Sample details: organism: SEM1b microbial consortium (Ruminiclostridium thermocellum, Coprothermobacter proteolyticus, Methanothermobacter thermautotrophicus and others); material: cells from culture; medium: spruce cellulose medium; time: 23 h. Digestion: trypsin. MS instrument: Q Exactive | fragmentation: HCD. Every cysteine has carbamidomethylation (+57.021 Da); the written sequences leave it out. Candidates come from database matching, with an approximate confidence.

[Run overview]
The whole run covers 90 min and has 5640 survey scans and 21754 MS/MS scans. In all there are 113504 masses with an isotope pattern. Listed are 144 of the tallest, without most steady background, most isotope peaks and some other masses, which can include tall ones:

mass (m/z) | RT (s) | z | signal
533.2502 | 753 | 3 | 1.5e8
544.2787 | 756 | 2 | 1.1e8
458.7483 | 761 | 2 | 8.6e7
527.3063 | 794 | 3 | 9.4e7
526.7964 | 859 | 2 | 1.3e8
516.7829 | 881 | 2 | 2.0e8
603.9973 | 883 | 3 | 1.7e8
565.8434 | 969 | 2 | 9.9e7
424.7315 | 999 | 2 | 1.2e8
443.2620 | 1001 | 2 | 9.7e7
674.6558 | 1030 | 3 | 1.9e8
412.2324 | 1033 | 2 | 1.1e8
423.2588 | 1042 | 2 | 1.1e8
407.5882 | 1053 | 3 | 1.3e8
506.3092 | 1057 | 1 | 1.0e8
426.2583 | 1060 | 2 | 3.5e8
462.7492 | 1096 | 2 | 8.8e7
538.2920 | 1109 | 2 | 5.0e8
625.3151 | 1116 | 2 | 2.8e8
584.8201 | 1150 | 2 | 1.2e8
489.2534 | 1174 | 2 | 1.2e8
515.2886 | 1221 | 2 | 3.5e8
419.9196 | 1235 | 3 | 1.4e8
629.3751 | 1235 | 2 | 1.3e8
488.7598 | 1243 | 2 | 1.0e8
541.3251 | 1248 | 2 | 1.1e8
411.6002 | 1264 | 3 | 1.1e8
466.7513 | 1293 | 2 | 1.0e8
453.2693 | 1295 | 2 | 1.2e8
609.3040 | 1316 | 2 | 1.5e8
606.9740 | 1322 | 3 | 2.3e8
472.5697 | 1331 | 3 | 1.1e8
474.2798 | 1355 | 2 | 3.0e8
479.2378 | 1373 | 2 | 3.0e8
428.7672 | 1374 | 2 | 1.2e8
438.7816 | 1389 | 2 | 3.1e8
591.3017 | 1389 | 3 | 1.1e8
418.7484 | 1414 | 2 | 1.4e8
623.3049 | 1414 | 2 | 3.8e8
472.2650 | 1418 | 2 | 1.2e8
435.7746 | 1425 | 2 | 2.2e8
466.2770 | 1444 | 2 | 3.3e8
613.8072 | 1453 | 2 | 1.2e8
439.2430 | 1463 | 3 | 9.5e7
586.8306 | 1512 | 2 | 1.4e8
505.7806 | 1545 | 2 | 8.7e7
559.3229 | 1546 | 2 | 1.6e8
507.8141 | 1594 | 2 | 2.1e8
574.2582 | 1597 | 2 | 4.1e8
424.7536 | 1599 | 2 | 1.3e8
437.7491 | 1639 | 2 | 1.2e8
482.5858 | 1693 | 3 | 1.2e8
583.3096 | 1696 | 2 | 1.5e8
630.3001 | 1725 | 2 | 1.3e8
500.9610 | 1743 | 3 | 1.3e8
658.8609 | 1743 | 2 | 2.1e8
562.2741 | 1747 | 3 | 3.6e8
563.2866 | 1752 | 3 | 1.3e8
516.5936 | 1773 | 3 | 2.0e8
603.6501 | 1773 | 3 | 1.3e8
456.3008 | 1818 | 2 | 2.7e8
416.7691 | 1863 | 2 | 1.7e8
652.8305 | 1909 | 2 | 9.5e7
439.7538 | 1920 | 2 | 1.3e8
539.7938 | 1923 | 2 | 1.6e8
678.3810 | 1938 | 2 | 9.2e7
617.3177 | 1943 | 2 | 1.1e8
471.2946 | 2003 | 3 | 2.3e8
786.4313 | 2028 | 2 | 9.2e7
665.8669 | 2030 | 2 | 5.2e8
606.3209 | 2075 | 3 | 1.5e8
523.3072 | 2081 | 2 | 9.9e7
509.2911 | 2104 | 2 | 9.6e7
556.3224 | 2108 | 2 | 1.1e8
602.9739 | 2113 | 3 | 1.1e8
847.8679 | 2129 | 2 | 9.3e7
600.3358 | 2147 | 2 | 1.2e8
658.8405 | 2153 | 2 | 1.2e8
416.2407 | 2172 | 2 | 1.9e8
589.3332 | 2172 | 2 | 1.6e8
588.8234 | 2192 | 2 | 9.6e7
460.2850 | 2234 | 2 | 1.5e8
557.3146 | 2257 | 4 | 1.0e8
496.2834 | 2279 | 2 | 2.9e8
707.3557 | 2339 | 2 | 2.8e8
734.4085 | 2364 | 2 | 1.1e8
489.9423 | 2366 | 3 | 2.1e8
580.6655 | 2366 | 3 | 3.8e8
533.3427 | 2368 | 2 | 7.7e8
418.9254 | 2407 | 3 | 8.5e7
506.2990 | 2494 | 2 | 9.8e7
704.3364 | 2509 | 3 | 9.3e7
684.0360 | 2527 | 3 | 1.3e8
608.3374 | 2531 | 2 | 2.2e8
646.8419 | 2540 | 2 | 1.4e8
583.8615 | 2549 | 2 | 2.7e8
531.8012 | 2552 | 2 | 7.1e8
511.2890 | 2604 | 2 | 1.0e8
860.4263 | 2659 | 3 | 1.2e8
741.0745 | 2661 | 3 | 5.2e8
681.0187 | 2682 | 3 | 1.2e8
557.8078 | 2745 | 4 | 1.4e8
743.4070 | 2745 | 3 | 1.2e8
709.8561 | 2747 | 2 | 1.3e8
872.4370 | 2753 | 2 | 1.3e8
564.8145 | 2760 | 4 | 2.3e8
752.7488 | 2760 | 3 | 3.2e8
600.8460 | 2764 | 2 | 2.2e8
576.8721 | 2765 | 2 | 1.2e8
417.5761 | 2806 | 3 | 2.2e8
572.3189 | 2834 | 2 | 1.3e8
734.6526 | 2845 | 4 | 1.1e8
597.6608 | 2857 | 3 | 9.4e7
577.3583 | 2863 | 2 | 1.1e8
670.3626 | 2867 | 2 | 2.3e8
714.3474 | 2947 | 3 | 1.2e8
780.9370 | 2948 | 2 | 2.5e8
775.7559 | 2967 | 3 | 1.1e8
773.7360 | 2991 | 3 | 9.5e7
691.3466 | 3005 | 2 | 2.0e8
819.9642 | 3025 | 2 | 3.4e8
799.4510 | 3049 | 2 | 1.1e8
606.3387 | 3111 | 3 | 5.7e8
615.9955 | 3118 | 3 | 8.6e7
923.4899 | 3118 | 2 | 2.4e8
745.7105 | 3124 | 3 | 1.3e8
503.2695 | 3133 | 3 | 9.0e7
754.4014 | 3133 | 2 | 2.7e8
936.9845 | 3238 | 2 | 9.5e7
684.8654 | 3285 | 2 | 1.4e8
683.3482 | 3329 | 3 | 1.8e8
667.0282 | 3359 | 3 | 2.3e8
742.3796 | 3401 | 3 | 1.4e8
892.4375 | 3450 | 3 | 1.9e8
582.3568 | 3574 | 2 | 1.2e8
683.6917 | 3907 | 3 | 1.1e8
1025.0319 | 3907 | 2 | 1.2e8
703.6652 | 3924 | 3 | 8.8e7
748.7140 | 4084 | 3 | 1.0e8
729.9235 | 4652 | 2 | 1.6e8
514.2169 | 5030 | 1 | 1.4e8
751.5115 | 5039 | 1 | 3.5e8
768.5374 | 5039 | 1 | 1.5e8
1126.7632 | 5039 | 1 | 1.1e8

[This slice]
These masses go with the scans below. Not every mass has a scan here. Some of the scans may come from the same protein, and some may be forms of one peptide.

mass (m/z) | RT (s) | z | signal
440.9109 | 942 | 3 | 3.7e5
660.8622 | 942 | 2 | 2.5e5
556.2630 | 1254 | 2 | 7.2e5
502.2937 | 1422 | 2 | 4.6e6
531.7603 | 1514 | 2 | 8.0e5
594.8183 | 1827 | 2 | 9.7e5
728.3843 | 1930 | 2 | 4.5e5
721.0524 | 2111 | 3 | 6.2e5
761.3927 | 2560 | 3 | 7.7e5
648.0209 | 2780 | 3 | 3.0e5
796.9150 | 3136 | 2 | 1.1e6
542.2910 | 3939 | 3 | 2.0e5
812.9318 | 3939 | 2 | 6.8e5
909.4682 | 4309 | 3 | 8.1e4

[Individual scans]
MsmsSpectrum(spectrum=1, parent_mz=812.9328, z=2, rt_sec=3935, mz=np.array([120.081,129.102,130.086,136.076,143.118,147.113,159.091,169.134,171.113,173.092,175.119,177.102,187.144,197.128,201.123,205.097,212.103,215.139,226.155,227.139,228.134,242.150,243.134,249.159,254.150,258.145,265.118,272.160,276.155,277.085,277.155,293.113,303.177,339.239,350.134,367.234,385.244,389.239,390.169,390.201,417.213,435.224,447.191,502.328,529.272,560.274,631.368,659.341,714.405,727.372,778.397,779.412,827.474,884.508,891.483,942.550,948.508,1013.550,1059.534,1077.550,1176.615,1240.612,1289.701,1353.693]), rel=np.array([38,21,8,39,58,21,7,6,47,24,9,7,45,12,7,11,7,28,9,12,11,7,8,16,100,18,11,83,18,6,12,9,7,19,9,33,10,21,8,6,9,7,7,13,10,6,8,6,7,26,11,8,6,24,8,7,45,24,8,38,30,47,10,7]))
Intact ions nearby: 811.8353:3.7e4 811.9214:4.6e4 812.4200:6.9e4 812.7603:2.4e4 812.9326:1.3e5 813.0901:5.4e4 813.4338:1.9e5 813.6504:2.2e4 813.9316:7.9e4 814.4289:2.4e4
Ranking:
* GLTLYEGLM(+15.99)ELLEK, 0.99
Protein: Phosphoglucomutase (Cthe_1265, A3DEW8, Acetivibrio thermocellus)
Assignments:
129.102	y1-H2O
130.086	y1-NH3
136.076	immonium Y
143.118	a2
147.113	y1
171.113	b2
187.144	int. LT-CO
197.128	int. LT-H2O
215.139	int. LT
243.134	int. EL
249.159	int. LY-CO
254.150	b3-H2O
258.145	y2-H2O
265.118	int. YE-CO
272.160	b3
276.155	y2
277.085	int. M(+15.99)E
277.155	int. LY
293.113	int. YE
350.134	int. YEG
367.234	b4-H2O
385.244	b4
389.239	y3
390.169	int. LM(+15.99)E
447.191	int. EGLM(+15.99)
502.328	y4
631.368	y5
659.341	b6-H2O
714.405	y6-CH4SO
778.397	y6
884.508	y8-CH4SO
891.483	y7
948.508	y8
1013.550	y9-CH4SO
1059.534	y9-H2O
1077.550	y9
1176.615	y10-CH4SO
1240.612	y10
1289.701	y11-CH4SO
1353.693	y11

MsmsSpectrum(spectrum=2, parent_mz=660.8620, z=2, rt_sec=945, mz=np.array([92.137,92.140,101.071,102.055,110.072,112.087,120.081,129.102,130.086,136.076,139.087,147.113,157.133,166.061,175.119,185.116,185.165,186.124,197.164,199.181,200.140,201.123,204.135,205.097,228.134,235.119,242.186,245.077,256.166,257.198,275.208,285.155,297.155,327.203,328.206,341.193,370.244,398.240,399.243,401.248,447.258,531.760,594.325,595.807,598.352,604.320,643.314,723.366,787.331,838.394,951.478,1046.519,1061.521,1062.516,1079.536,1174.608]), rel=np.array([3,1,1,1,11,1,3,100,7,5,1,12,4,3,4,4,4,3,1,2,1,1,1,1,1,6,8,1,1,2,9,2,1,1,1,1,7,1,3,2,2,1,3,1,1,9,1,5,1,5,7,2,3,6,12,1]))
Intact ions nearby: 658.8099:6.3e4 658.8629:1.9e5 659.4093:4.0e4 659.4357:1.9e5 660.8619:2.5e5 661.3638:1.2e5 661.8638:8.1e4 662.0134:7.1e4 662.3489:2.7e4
Ranking:
* IKQLDEFGDKK, 0.99
Protein: Phosphoglucomutase (Cthe_1265, A3DEW8, Acetivibrio thermocellus)
Assignments:
101.071	immonium Q
102.055	immonium E
120.081	immonium F
129.102	y1-H2O
130.086	y1-NH3
147.113	y1
242.186	b2
257.198	y2-H2O
275.208	y2
370.244	b3
447.258	y4
531.760	y9-NH3++
594.325	y5
595.807	y10-NH3++
598.352	b5
604.320	y10++
723.366	y6
838.394	y7
951.478	y8
1046.519	b9
1061.521	y9-H2O
1062.516	y9-NH3
1079.536	y9
1174.608	b10

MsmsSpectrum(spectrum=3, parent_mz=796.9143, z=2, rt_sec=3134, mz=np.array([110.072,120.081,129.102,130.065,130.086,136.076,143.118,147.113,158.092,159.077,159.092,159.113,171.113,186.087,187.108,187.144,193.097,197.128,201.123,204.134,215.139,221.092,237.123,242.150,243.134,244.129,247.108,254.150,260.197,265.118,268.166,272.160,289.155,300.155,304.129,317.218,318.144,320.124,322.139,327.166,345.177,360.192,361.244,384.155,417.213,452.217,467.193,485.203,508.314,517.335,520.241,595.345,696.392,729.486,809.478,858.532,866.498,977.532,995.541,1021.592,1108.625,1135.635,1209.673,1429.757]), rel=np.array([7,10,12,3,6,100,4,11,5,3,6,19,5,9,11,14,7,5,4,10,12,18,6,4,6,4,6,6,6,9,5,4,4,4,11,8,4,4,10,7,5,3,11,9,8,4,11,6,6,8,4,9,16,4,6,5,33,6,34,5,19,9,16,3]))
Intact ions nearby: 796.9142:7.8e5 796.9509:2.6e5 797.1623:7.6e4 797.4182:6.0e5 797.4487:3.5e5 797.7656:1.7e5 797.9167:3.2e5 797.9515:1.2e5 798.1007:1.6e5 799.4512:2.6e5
Ranking:
* YGYTLEGITSFTLK, 0.99
Protein: Phosphoglucomutase (Cthe_1265, A3DEW8, Acetivibrio thermocellus)
Assignments:
120.081	immonium F
129.102	y1-H2O
130.086	y1-NH3
136.076	immonium Y
143.118	int. GI-CO
147.113	y1
171.113	int. GI
187.144	int. TL-CO
193.097	a2
197.128	int. TL-H2O
215.139	int. TL
221.092	b2
237.123	int. YT-CO
243.134	int. LE
247.108	int. YT-H2O
254.150	int. GIT-H2O
260.197	y2
265.118	int. YT
272.160	int. GIT
300.155	int. LEG
304.129	int. GYT-H2O
322.139	int. GYT
361.244	y3
384.155	b3
467.193	b4-H2O
485.203	b4
508.314	y4
595.345	y5
696.392	y6
809.478	y7
866.498	y8
977.532	y9-H2O
995.541	y9
1108.625	y10
1209.673	y11
1429.757	y13
Looks chimeric with: SVGTINYELVSIIGK, charge 2, m/z 796.95; its peaks: b2 187.108, y2 204.134, b3 244.129, y3 317.218, b4 345.177, y5 517.335, y7 729.486, y8 858.532, y9 1021.592, y10 1135.635

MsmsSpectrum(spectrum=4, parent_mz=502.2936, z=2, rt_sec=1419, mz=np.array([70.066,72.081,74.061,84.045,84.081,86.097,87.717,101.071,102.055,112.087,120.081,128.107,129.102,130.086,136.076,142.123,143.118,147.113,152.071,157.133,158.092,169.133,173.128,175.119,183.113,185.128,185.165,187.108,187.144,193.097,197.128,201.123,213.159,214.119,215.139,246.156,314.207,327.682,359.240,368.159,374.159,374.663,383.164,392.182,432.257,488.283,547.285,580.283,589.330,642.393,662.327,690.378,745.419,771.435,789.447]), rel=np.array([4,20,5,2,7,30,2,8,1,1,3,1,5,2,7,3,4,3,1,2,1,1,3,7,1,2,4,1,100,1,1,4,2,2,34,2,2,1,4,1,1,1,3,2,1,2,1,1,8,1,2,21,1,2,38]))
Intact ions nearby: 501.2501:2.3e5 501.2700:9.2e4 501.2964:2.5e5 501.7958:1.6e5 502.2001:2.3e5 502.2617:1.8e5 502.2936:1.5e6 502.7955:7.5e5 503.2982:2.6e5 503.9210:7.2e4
Ranking:
* TIVTTELAR, 0.99
Protein: Phosphoglucomutase (Cthe_1265, A3DEW8, Acetivibrio thermocellus)
Assignments:
72.081	immonium V
74.061	a1
84.045	immonium E-H2O
86.097	immonium L/I
102.055	immonium E
112.087	immonium R-NH3
157.133	int. LA-CO
158.092	y1-NH3
173.128	int. VT-CO
175.119	y1
183.113	int. VT-H2O
185.128	int. LA
185.165	int. IV-CO
187.144	a2
197.128	b2-H2O
201.123	int. VT
213.159	int. IV
215.139	b2
246.156	y2
314.207	b3
359.240	y3
488.283	y4
589.330	y5
690.378	y6
771.435	y7-H2O
789.447	y7

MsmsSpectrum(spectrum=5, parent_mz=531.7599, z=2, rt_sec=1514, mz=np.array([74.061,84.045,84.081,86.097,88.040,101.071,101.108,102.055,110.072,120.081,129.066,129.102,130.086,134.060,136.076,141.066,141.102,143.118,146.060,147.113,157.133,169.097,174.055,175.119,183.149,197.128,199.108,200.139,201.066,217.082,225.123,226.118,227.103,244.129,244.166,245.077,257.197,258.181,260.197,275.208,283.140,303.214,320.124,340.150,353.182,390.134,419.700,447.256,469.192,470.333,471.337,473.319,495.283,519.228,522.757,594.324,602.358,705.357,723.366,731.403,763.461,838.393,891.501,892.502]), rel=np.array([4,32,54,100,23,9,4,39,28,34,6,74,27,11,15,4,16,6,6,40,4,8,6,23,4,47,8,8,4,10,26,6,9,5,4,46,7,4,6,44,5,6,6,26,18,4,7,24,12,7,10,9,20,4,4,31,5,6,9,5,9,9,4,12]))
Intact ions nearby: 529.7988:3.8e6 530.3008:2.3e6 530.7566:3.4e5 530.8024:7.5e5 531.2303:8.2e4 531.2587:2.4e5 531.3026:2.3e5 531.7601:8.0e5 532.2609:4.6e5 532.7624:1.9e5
Relative to scan 2, the neutral mass is about 258.20 Da lighter. Shared peaks include scan 2's y1, y2, y4, y5, y6 and y7. Shifted by that mass: that scan's b5 to 340.150 (b3 here).
Ranking:
* (-17.03)-QLDEFGDKK, 0.99
Protein: Phosphoglucomutase (Cthe_1265, A3DEW8, Acetivibrio thermocellus)
Assignments:
84.045	a1
84.081	immonium K-NH3
86.097	immonium L/I
88.040	immonium D
101.071	immonium Q
101.108	immonium K
102.055	immonium E
120.081	immonium F
129.102	y1-H2O
130.086	y1-NH3
147.113	y1
197.128	a2
217.082	int. DE-CO
225.123	b2
244.129	int. DK
245.077	int. DE
257.197	y2-H2O
258.181	y2-NH3
275.208	y2
320.124	int. FGD
340.150	b3
353.182	y6-H2O++
419.700	y7++
447.256	y4
469.192	b4
522.757	precursor-H2O++
594.324	y5
705.357	y6-H2O
723.366	y6
838.393	y7

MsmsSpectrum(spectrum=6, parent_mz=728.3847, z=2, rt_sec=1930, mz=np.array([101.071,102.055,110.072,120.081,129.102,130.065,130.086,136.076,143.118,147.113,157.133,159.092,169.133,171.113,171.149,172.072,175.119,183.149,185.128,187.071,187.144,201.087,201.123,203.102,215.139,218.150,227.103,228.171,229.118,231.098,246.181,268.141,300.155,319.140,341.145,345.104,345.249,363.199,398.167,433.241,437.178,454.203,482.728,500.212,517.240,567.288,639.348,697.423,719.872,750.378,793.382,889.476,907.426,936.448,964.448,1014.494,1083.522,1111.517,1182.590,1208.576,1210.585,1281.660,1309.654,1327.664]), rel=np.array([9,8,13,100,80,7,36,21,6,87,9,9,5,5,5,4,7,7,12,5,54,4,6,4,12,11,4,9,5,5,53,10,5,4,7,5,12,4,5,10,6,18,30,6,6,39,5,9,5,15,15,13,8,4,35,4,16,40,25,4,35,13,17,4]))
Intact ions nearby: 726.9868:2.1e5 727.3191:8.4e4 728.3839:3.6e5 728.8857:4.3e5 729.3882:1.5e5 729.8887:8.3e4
Ranking:
* (-17.03)-QRGELPENGFVVK, 0.99
Protein: Phosphoglucomutase (Cthe_1265, A3DEW8, Acetivibrio thermocellus)
Assignments:
101.071	immonium Q
102.055	immonium E
120.081	immonium F
129.102	y1-H2O
130.086	y1-NH3
147.113	y1
172.072	int. NG
187.071	int. GE
227.103	int. PE
228.171	y2-H2O
246.181	y2
268.141	b2
300.155	int. GEL
319.140	int. NGF
341.145	int. PEN
345.249	y3
398.167	int. PENG
437.178	b4-NH3
454.203	b4
482.728	b9++
567.288	b5
719.872	precursor-NH3++
793.382	b7
889.476	y8
907.426	b8
936.448	a9
964.448	b9
1083.522	a10
1111.517	b10
1182.590	a11
1210.585	b11
1281.660	a12
1309.654	b12

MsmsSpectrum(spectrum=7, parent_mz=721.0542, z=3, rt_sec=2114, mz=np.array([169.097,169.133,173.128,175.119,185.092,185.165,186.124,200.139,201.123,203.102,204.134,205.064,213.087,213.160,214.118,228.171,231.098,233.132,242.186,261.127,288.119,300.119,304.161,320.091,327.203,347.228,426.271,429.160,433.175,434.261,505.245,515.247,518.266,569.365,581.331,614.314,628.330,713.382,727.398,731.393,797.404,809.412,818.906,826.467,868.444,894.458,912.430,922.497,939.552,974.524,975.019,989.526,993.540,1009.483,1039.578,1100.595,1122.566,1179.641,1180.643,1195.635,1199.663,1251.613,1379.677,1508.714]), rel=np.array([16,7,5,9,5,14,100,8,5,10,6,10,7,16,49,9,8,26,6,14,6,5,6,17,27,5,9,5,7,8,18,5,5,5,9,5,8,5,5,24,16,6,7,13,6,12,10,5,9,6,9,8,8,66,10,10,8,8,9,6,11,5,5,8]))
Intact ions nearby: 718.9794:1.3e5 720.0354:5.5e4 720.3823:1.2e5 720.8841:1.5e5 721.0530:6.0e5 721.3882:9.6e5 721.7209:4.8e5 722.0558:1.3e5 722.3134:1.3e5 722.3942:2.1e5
Ranking:
* NVLVVKEQELPDSEFSTVK, 0.99
Protein: Phosphoglucomutase (Cthe_1265, A3DEW8, Acetivibrio thermocellus)
Assignments:
173.128	int. TV-CO
185.092	int. PD-CO
185.165	int. VL-CO
186.124	a2
201.123	int. TV
213.087	int. PD
213.160	int. VL
214.118	b2
228.171	y2-H2O
300.119	int. PDS
327.203	b3
347.228	y3
426.271	b4
429.160	int. PDSE
434.261	y4
505.245	y9++
515.247	int. KEQE
581.331	y5
797.404	y7
818.906	y14++
868.444	y15++
912.430	y8
974.524	y17++
975.019	y17++ 13C
1009.483	y9
1039.578	b9
1122.566	y10
1251.613	y11
1379.677	y12
1508.714	y13

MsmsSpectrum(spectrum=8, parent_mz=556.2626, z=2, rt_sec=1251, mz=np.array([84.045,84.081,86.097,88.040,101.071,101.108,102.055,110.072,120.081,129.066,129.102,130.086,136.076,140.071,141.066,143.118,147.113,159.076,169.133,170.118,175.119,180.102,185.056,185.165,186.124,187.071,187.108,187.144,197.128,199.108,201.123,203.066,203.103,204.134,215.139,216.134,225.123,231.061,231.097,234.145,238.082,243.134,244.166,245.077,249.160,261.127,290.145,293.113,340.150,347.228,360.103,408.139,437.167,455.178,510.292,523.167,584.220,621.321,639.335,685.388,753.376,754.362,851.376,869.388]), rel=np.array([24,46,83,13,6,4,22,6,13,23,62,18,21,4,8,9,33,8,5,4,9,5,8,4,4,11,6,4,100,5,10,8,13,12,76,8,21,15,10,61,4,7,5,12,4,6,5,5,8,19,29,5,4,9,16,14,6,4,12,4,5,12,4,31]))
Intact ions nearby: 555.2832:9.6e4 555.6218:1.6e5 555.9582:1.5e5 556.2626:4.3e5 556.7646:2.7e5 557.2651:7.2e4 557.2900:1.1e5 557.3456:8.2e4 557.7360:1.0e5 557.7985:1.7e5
Ranking:
* EIDDEYISK, 0.99
Protein: Phosphoglucomutase (Cthe_1265, A3DEW8, Acetivibrio thermocellus)
Assignments:
84.045	immonium E-H2O
84.081	immonium K-NH3
86.097	immonium L/I
88.040	immonium D
101.108	immonium K
102.055	a1
129.102	y1-H2O
130.086	y1-NH3
136.076	immonium Y
147.113	y1
201.123	int. IS
203.066	int. DD-CO
215.139	a2
216.134	y2-H2O
225.123	b2-H2O
231.061	int. DD
234.145	y2
243.134	b2
245.077	int. DE
293.113	int. EY
340.150	b3-H2O
347.228	y3
360.103	int. DDE
408.139	int. DEY
455.178	b4-H2O
510.292	y4
523.167	int. DDEY
584.220	b5-H2O
621.321	y5-H2O
639.335	y5
754.362	y6
851.376	y7-H2O
869.388	y7

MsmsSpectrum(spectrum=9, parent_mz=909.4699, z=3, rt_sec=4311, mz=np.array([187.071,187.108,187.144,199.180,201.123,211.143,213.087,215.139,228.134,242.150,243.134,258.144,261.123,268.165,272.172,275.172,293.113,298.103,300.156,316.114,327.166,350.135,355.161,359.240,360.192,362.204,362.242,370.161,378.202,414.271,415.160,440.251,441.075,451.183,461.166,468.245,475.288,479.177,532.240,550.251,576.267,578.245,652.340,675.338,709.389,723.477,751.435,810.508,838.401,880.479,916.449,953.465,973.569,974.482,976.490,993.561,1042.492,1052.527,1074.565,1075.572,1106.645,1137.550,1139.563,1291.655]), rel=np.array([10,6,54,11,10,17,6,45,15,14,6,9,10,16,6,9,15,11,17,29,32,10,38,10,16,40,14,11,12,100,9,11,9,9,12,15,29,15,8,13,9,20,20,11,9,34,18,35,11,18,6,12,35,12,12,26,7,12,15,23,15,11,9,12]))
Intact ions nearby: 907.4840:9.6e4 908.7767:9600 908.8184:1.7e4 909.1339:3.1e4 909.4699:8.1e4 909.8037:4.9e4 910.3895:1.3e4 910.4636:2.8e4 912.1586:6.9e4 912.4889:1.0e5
Ranking:
* EGEYVPLTGNQTGCLLLEYILSQK as its M+1 isotope, 0.90
Protein: Phosphoglucomutase (Cthe_1265, A3DEW8, Acetivibrio thermocellus)
Assignments:
187.071	b2
258.144	y2-NH3
275.172	y2
298.103	b3-H2O
316.114	b3
350.135	int. GEY
360.192	int. YVP
362.204	y3
451.183	a4
461.166	b4-H2O
475.288	y4
479.177	b4
550.251	a5
578.245	b5
751.435	y6
880.479	y7
993.561	y8
1042.492	b10-H2O
1074.565	y19++
1106.645	y9

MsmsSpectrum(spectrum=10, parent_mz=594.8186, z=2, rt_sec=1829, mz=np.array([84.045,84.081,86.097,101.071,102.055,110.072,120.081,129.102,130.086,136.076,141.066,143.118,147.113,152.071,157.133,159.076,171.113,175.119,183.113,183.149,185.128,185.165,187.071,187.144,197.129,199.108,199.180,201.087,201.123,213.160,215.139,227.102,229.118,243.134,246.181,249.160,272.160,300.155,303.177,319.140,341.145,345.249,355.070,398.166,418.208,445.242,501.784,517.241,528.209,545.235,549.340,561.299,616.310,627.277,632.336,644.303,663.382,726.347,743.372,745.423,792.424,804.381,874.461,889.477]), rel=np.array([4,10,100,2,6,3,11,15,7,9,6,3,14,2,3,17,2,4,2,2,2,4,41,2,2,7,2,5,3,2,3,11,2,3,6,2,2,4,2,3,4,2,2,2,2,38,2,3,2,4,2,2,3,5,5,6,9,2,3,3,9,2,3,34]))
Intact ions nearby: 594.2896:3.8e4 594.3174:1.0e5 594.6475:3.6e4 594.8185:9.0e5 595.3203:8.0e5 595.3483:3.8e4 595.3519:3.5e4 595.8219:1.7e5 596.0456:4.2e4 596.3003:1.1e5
Compared with scan 6, this peptide measures about 267.13 Da lighter. Recurring here: scan 6's y1, y2, y3 and y8. Shifted by that mass: scan 6's b4 to 187.071 (b2 here), b5 to 300.155 (b3 here).
Ranking:
* GELPENGFVVK, 0.99
Protein: Phosphoglucomutase (Cthe_1265, A3DEW8, Acetivibrio thermocellus)
Assignments:
84.045	immonium E-H2O
84.081	immonium K-NH3
86.097	immonium L/I
102.055	immonium E
120.081	immonium F
129.102	y1-H2O
130.086	y1-NH3
147.113	y1
159.076	a2
187.071	b2
199.108	int. PE-CO
215.139	int. EL-CO
227.102	int. PE
243.134	int. EL
246.181	y2
272.160	a3
300.155	b3
319.140	int. NGF
341.145	int. PEN
345.249	y3
398.166	int. PENG
418.208	int. NGFV
445.242	y8++
501.784	y9++
545.235	int. PENGF
549.340	y5
644.303	int. PENGFV
663.382	y6
792.424	y7
889.477	y8

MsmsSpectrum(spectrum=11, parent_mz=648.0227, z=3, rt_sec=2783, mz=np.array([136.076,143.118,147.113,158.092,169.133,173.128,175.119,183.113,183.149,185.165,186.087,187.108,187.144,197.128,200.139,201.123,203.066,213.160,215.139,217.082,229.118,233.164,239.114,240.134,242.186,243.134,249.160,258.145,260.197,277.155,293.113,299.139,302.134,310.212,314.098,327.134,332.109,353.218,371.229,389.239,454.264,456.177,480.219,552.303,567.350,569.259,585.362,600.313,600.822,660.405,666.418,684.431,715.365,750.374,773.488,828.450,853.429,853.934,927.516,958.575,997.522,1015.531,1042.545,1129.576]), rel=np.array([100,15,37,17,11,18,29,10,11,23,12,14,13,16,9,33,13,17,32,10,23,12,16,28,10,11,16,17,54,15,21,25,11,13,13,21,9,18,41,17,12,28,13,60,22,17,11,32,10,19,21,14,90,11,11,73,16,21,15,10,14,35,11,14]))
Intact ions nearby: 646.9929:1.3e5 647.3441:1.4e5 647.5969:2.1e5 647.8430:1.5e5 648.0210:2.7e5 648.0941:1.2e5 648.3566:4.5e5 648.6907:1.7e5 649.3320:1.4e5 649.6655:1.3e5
Ranking:
* EKLTLVESDVLYYELK, 0.99
Protein: Phosphoglucomutase (Cthe_1265, A3DEW8, Acetivibrio thermocellus)
Assignments:
136.076	immonium Y
147.113	y1
185.165	int. LV-CO
187.144	int. LT-CO
197.128	int. LT-H2O
201.123	int. VE-CO
203.066	int. SD
213.160	int. LV
215.139	int. LT
217.082	int. ES
229.118	int. VE
240.134	b2-H2O
242.186	y2-H2O
243.134	int. EL
249.160	int. LY-CO
258.145	b2
260.197	y2
277.155	int. LY
293.113	int. YE
299.139	int. YY-CO
302.134	int. SDV
314.098	int. ESD-H2O
327.134	int. YY
332.109	int. ESD
353.218	b3-H2O
371.229	b3
389.239	y3
454.264	b4-H2O
456.177	int. YYE
552.303	y4
567.350	b5-H2O
569.259	int. LYYE
585.362	b5
666.418	b6-H2O
684.431	b6
715.365	y5
828.450	y6
927.516	y7
997.522	b9-H2O
1015.531	b9
1042.545	y8
1129.576	y9

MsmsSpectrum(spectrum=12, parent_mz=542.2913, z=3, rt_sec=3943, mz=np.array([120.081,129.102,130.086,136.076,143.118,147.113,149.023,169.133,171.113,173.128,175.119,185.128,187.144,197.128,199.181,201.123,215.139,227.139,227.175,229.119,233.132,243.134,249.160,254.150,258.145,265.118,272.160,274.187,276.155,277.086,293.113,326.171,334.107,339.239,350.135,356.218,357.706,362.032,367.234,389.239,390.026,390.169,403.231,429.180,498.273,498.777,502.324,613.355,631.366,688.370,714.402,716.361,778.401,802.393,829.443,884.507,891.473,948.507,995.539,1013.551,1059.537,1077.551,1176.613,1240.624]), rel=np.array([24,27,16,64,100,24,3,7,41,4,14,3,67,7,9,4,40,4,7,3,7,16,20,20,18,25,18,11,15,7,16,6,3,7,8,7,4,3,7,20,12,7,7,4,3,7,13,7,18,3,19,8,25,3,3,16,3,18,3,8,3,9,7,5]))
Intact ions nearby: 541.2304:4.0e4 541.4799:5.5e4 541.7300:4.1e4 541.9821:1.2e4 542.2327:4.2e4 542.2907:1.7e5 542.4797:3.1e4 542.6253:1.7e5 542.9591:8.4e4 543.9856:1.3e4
The same neutral mass as scan 1, in a different charge state and at about the same time. Shared peaks include that scan's y1, y2, y3, y4, y5, y6, y8 and y9.
Ranking:
* GLTLYEGLM(+15.99)ELLEK, 0.99
Protein: Phosphoglucomutase (Cthe_1265, A3DEW8, Acetivibrio thermocellus)
Assignments:
129.102	y1-H2O
130.086	y1-NH3
136.076	immonium Y
143.118	a2
147.113	y1
171.113	b2
187.144	int. LT-CO
197.128	int. LT-H2O
199.181	int. LL-CO
215.139	int. LT
227.175	int. LL
243.134	int. EL
254.150	b3-H2O
258.145	y2-H2O
265.118	int. YE-CO
272.160	b3
276.155	y2
277.086	int. M(+15.99)E
293.113	int. YE
350.135	int. YEG
356.218	int. ELL
367.234	b4-H2O
389.239	y3
390.169	int. LM(+15.99)E
502.324	y4
613.355	y5-H2O
631.366	y5
714.402	y6-CH4SO
716.361	b7-H2O
778.401	y6
829.443	b8-H2O
884.507	y8-CH4SO
948.507	y8
1013.551	y9-CH4SO
1059.537	y9-H2O
1077.551	y9
1176.613	y10-CH4SO

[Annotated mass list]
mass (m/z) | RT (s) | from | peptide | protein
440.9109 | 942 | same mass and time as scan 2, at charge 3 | IKQLDEFGDKK | Phosphoglucomutase (A3DEW8)
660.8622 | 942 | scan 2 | IKQLDEFGDKK | Phosphoglucomutase (A3DEW8)
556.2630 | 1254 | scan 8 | EIDDEYISK | Phosphoglucomutase (A3DEW8)
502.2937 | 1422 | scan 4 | TIVTTELAR | Phosphoglucomutase (A3DEW8)
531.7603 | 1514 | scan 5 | (-17.03)-QLDEFGDKK | Phosphoglucomutase (A3DEW8)
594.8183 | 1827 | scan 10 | GELPENGFVVK | Phosphoglucomutase (A3DEW8)
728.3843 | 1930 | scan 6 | (-17.03)-QRGELPENGFVVK | Phosphoglucomutase (A3DEW8)
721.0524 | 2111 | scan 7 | NVLVVKEQELPDSEFSTVK | Phosphoglucomutase (A3DEW8)
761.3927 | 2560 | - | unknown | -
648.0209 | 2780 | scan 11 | EKLTLVESDVLYYELK | Phosphoglucomutase (A3DEW8)
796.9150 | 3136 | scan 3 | YGYTLEGITSFTLK | Phosphoglucomutase (A3DEW8)
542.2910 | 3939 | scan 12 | GLTLYEGLM(+15.99)ELLEK | Phosphoglucomutase (A3DEW8)
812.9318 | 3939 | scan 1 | GLTLYEGLM(+15.99)ELLEK | Phosphoglucomutase (A3DEW8)
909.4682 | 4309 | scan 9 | EGEYVPLTGNQTGCLLLEYILSQK as its M+1 isotope | Phosphoglucomutase (A3DEW8)

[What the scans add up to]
- Scans 1, 2, 3, 4, 5, 6, 7, 8, 9, 10, 11 and 12: 11 peptides of Phosphoglucomutase (Cthe_1265, A3DEW8, Acetivibrio thermocellus). These scans cover residues 204-212, 256-274, 317-340, 342-363, 387-397, 437-464 and 512-527 of its 578 residues.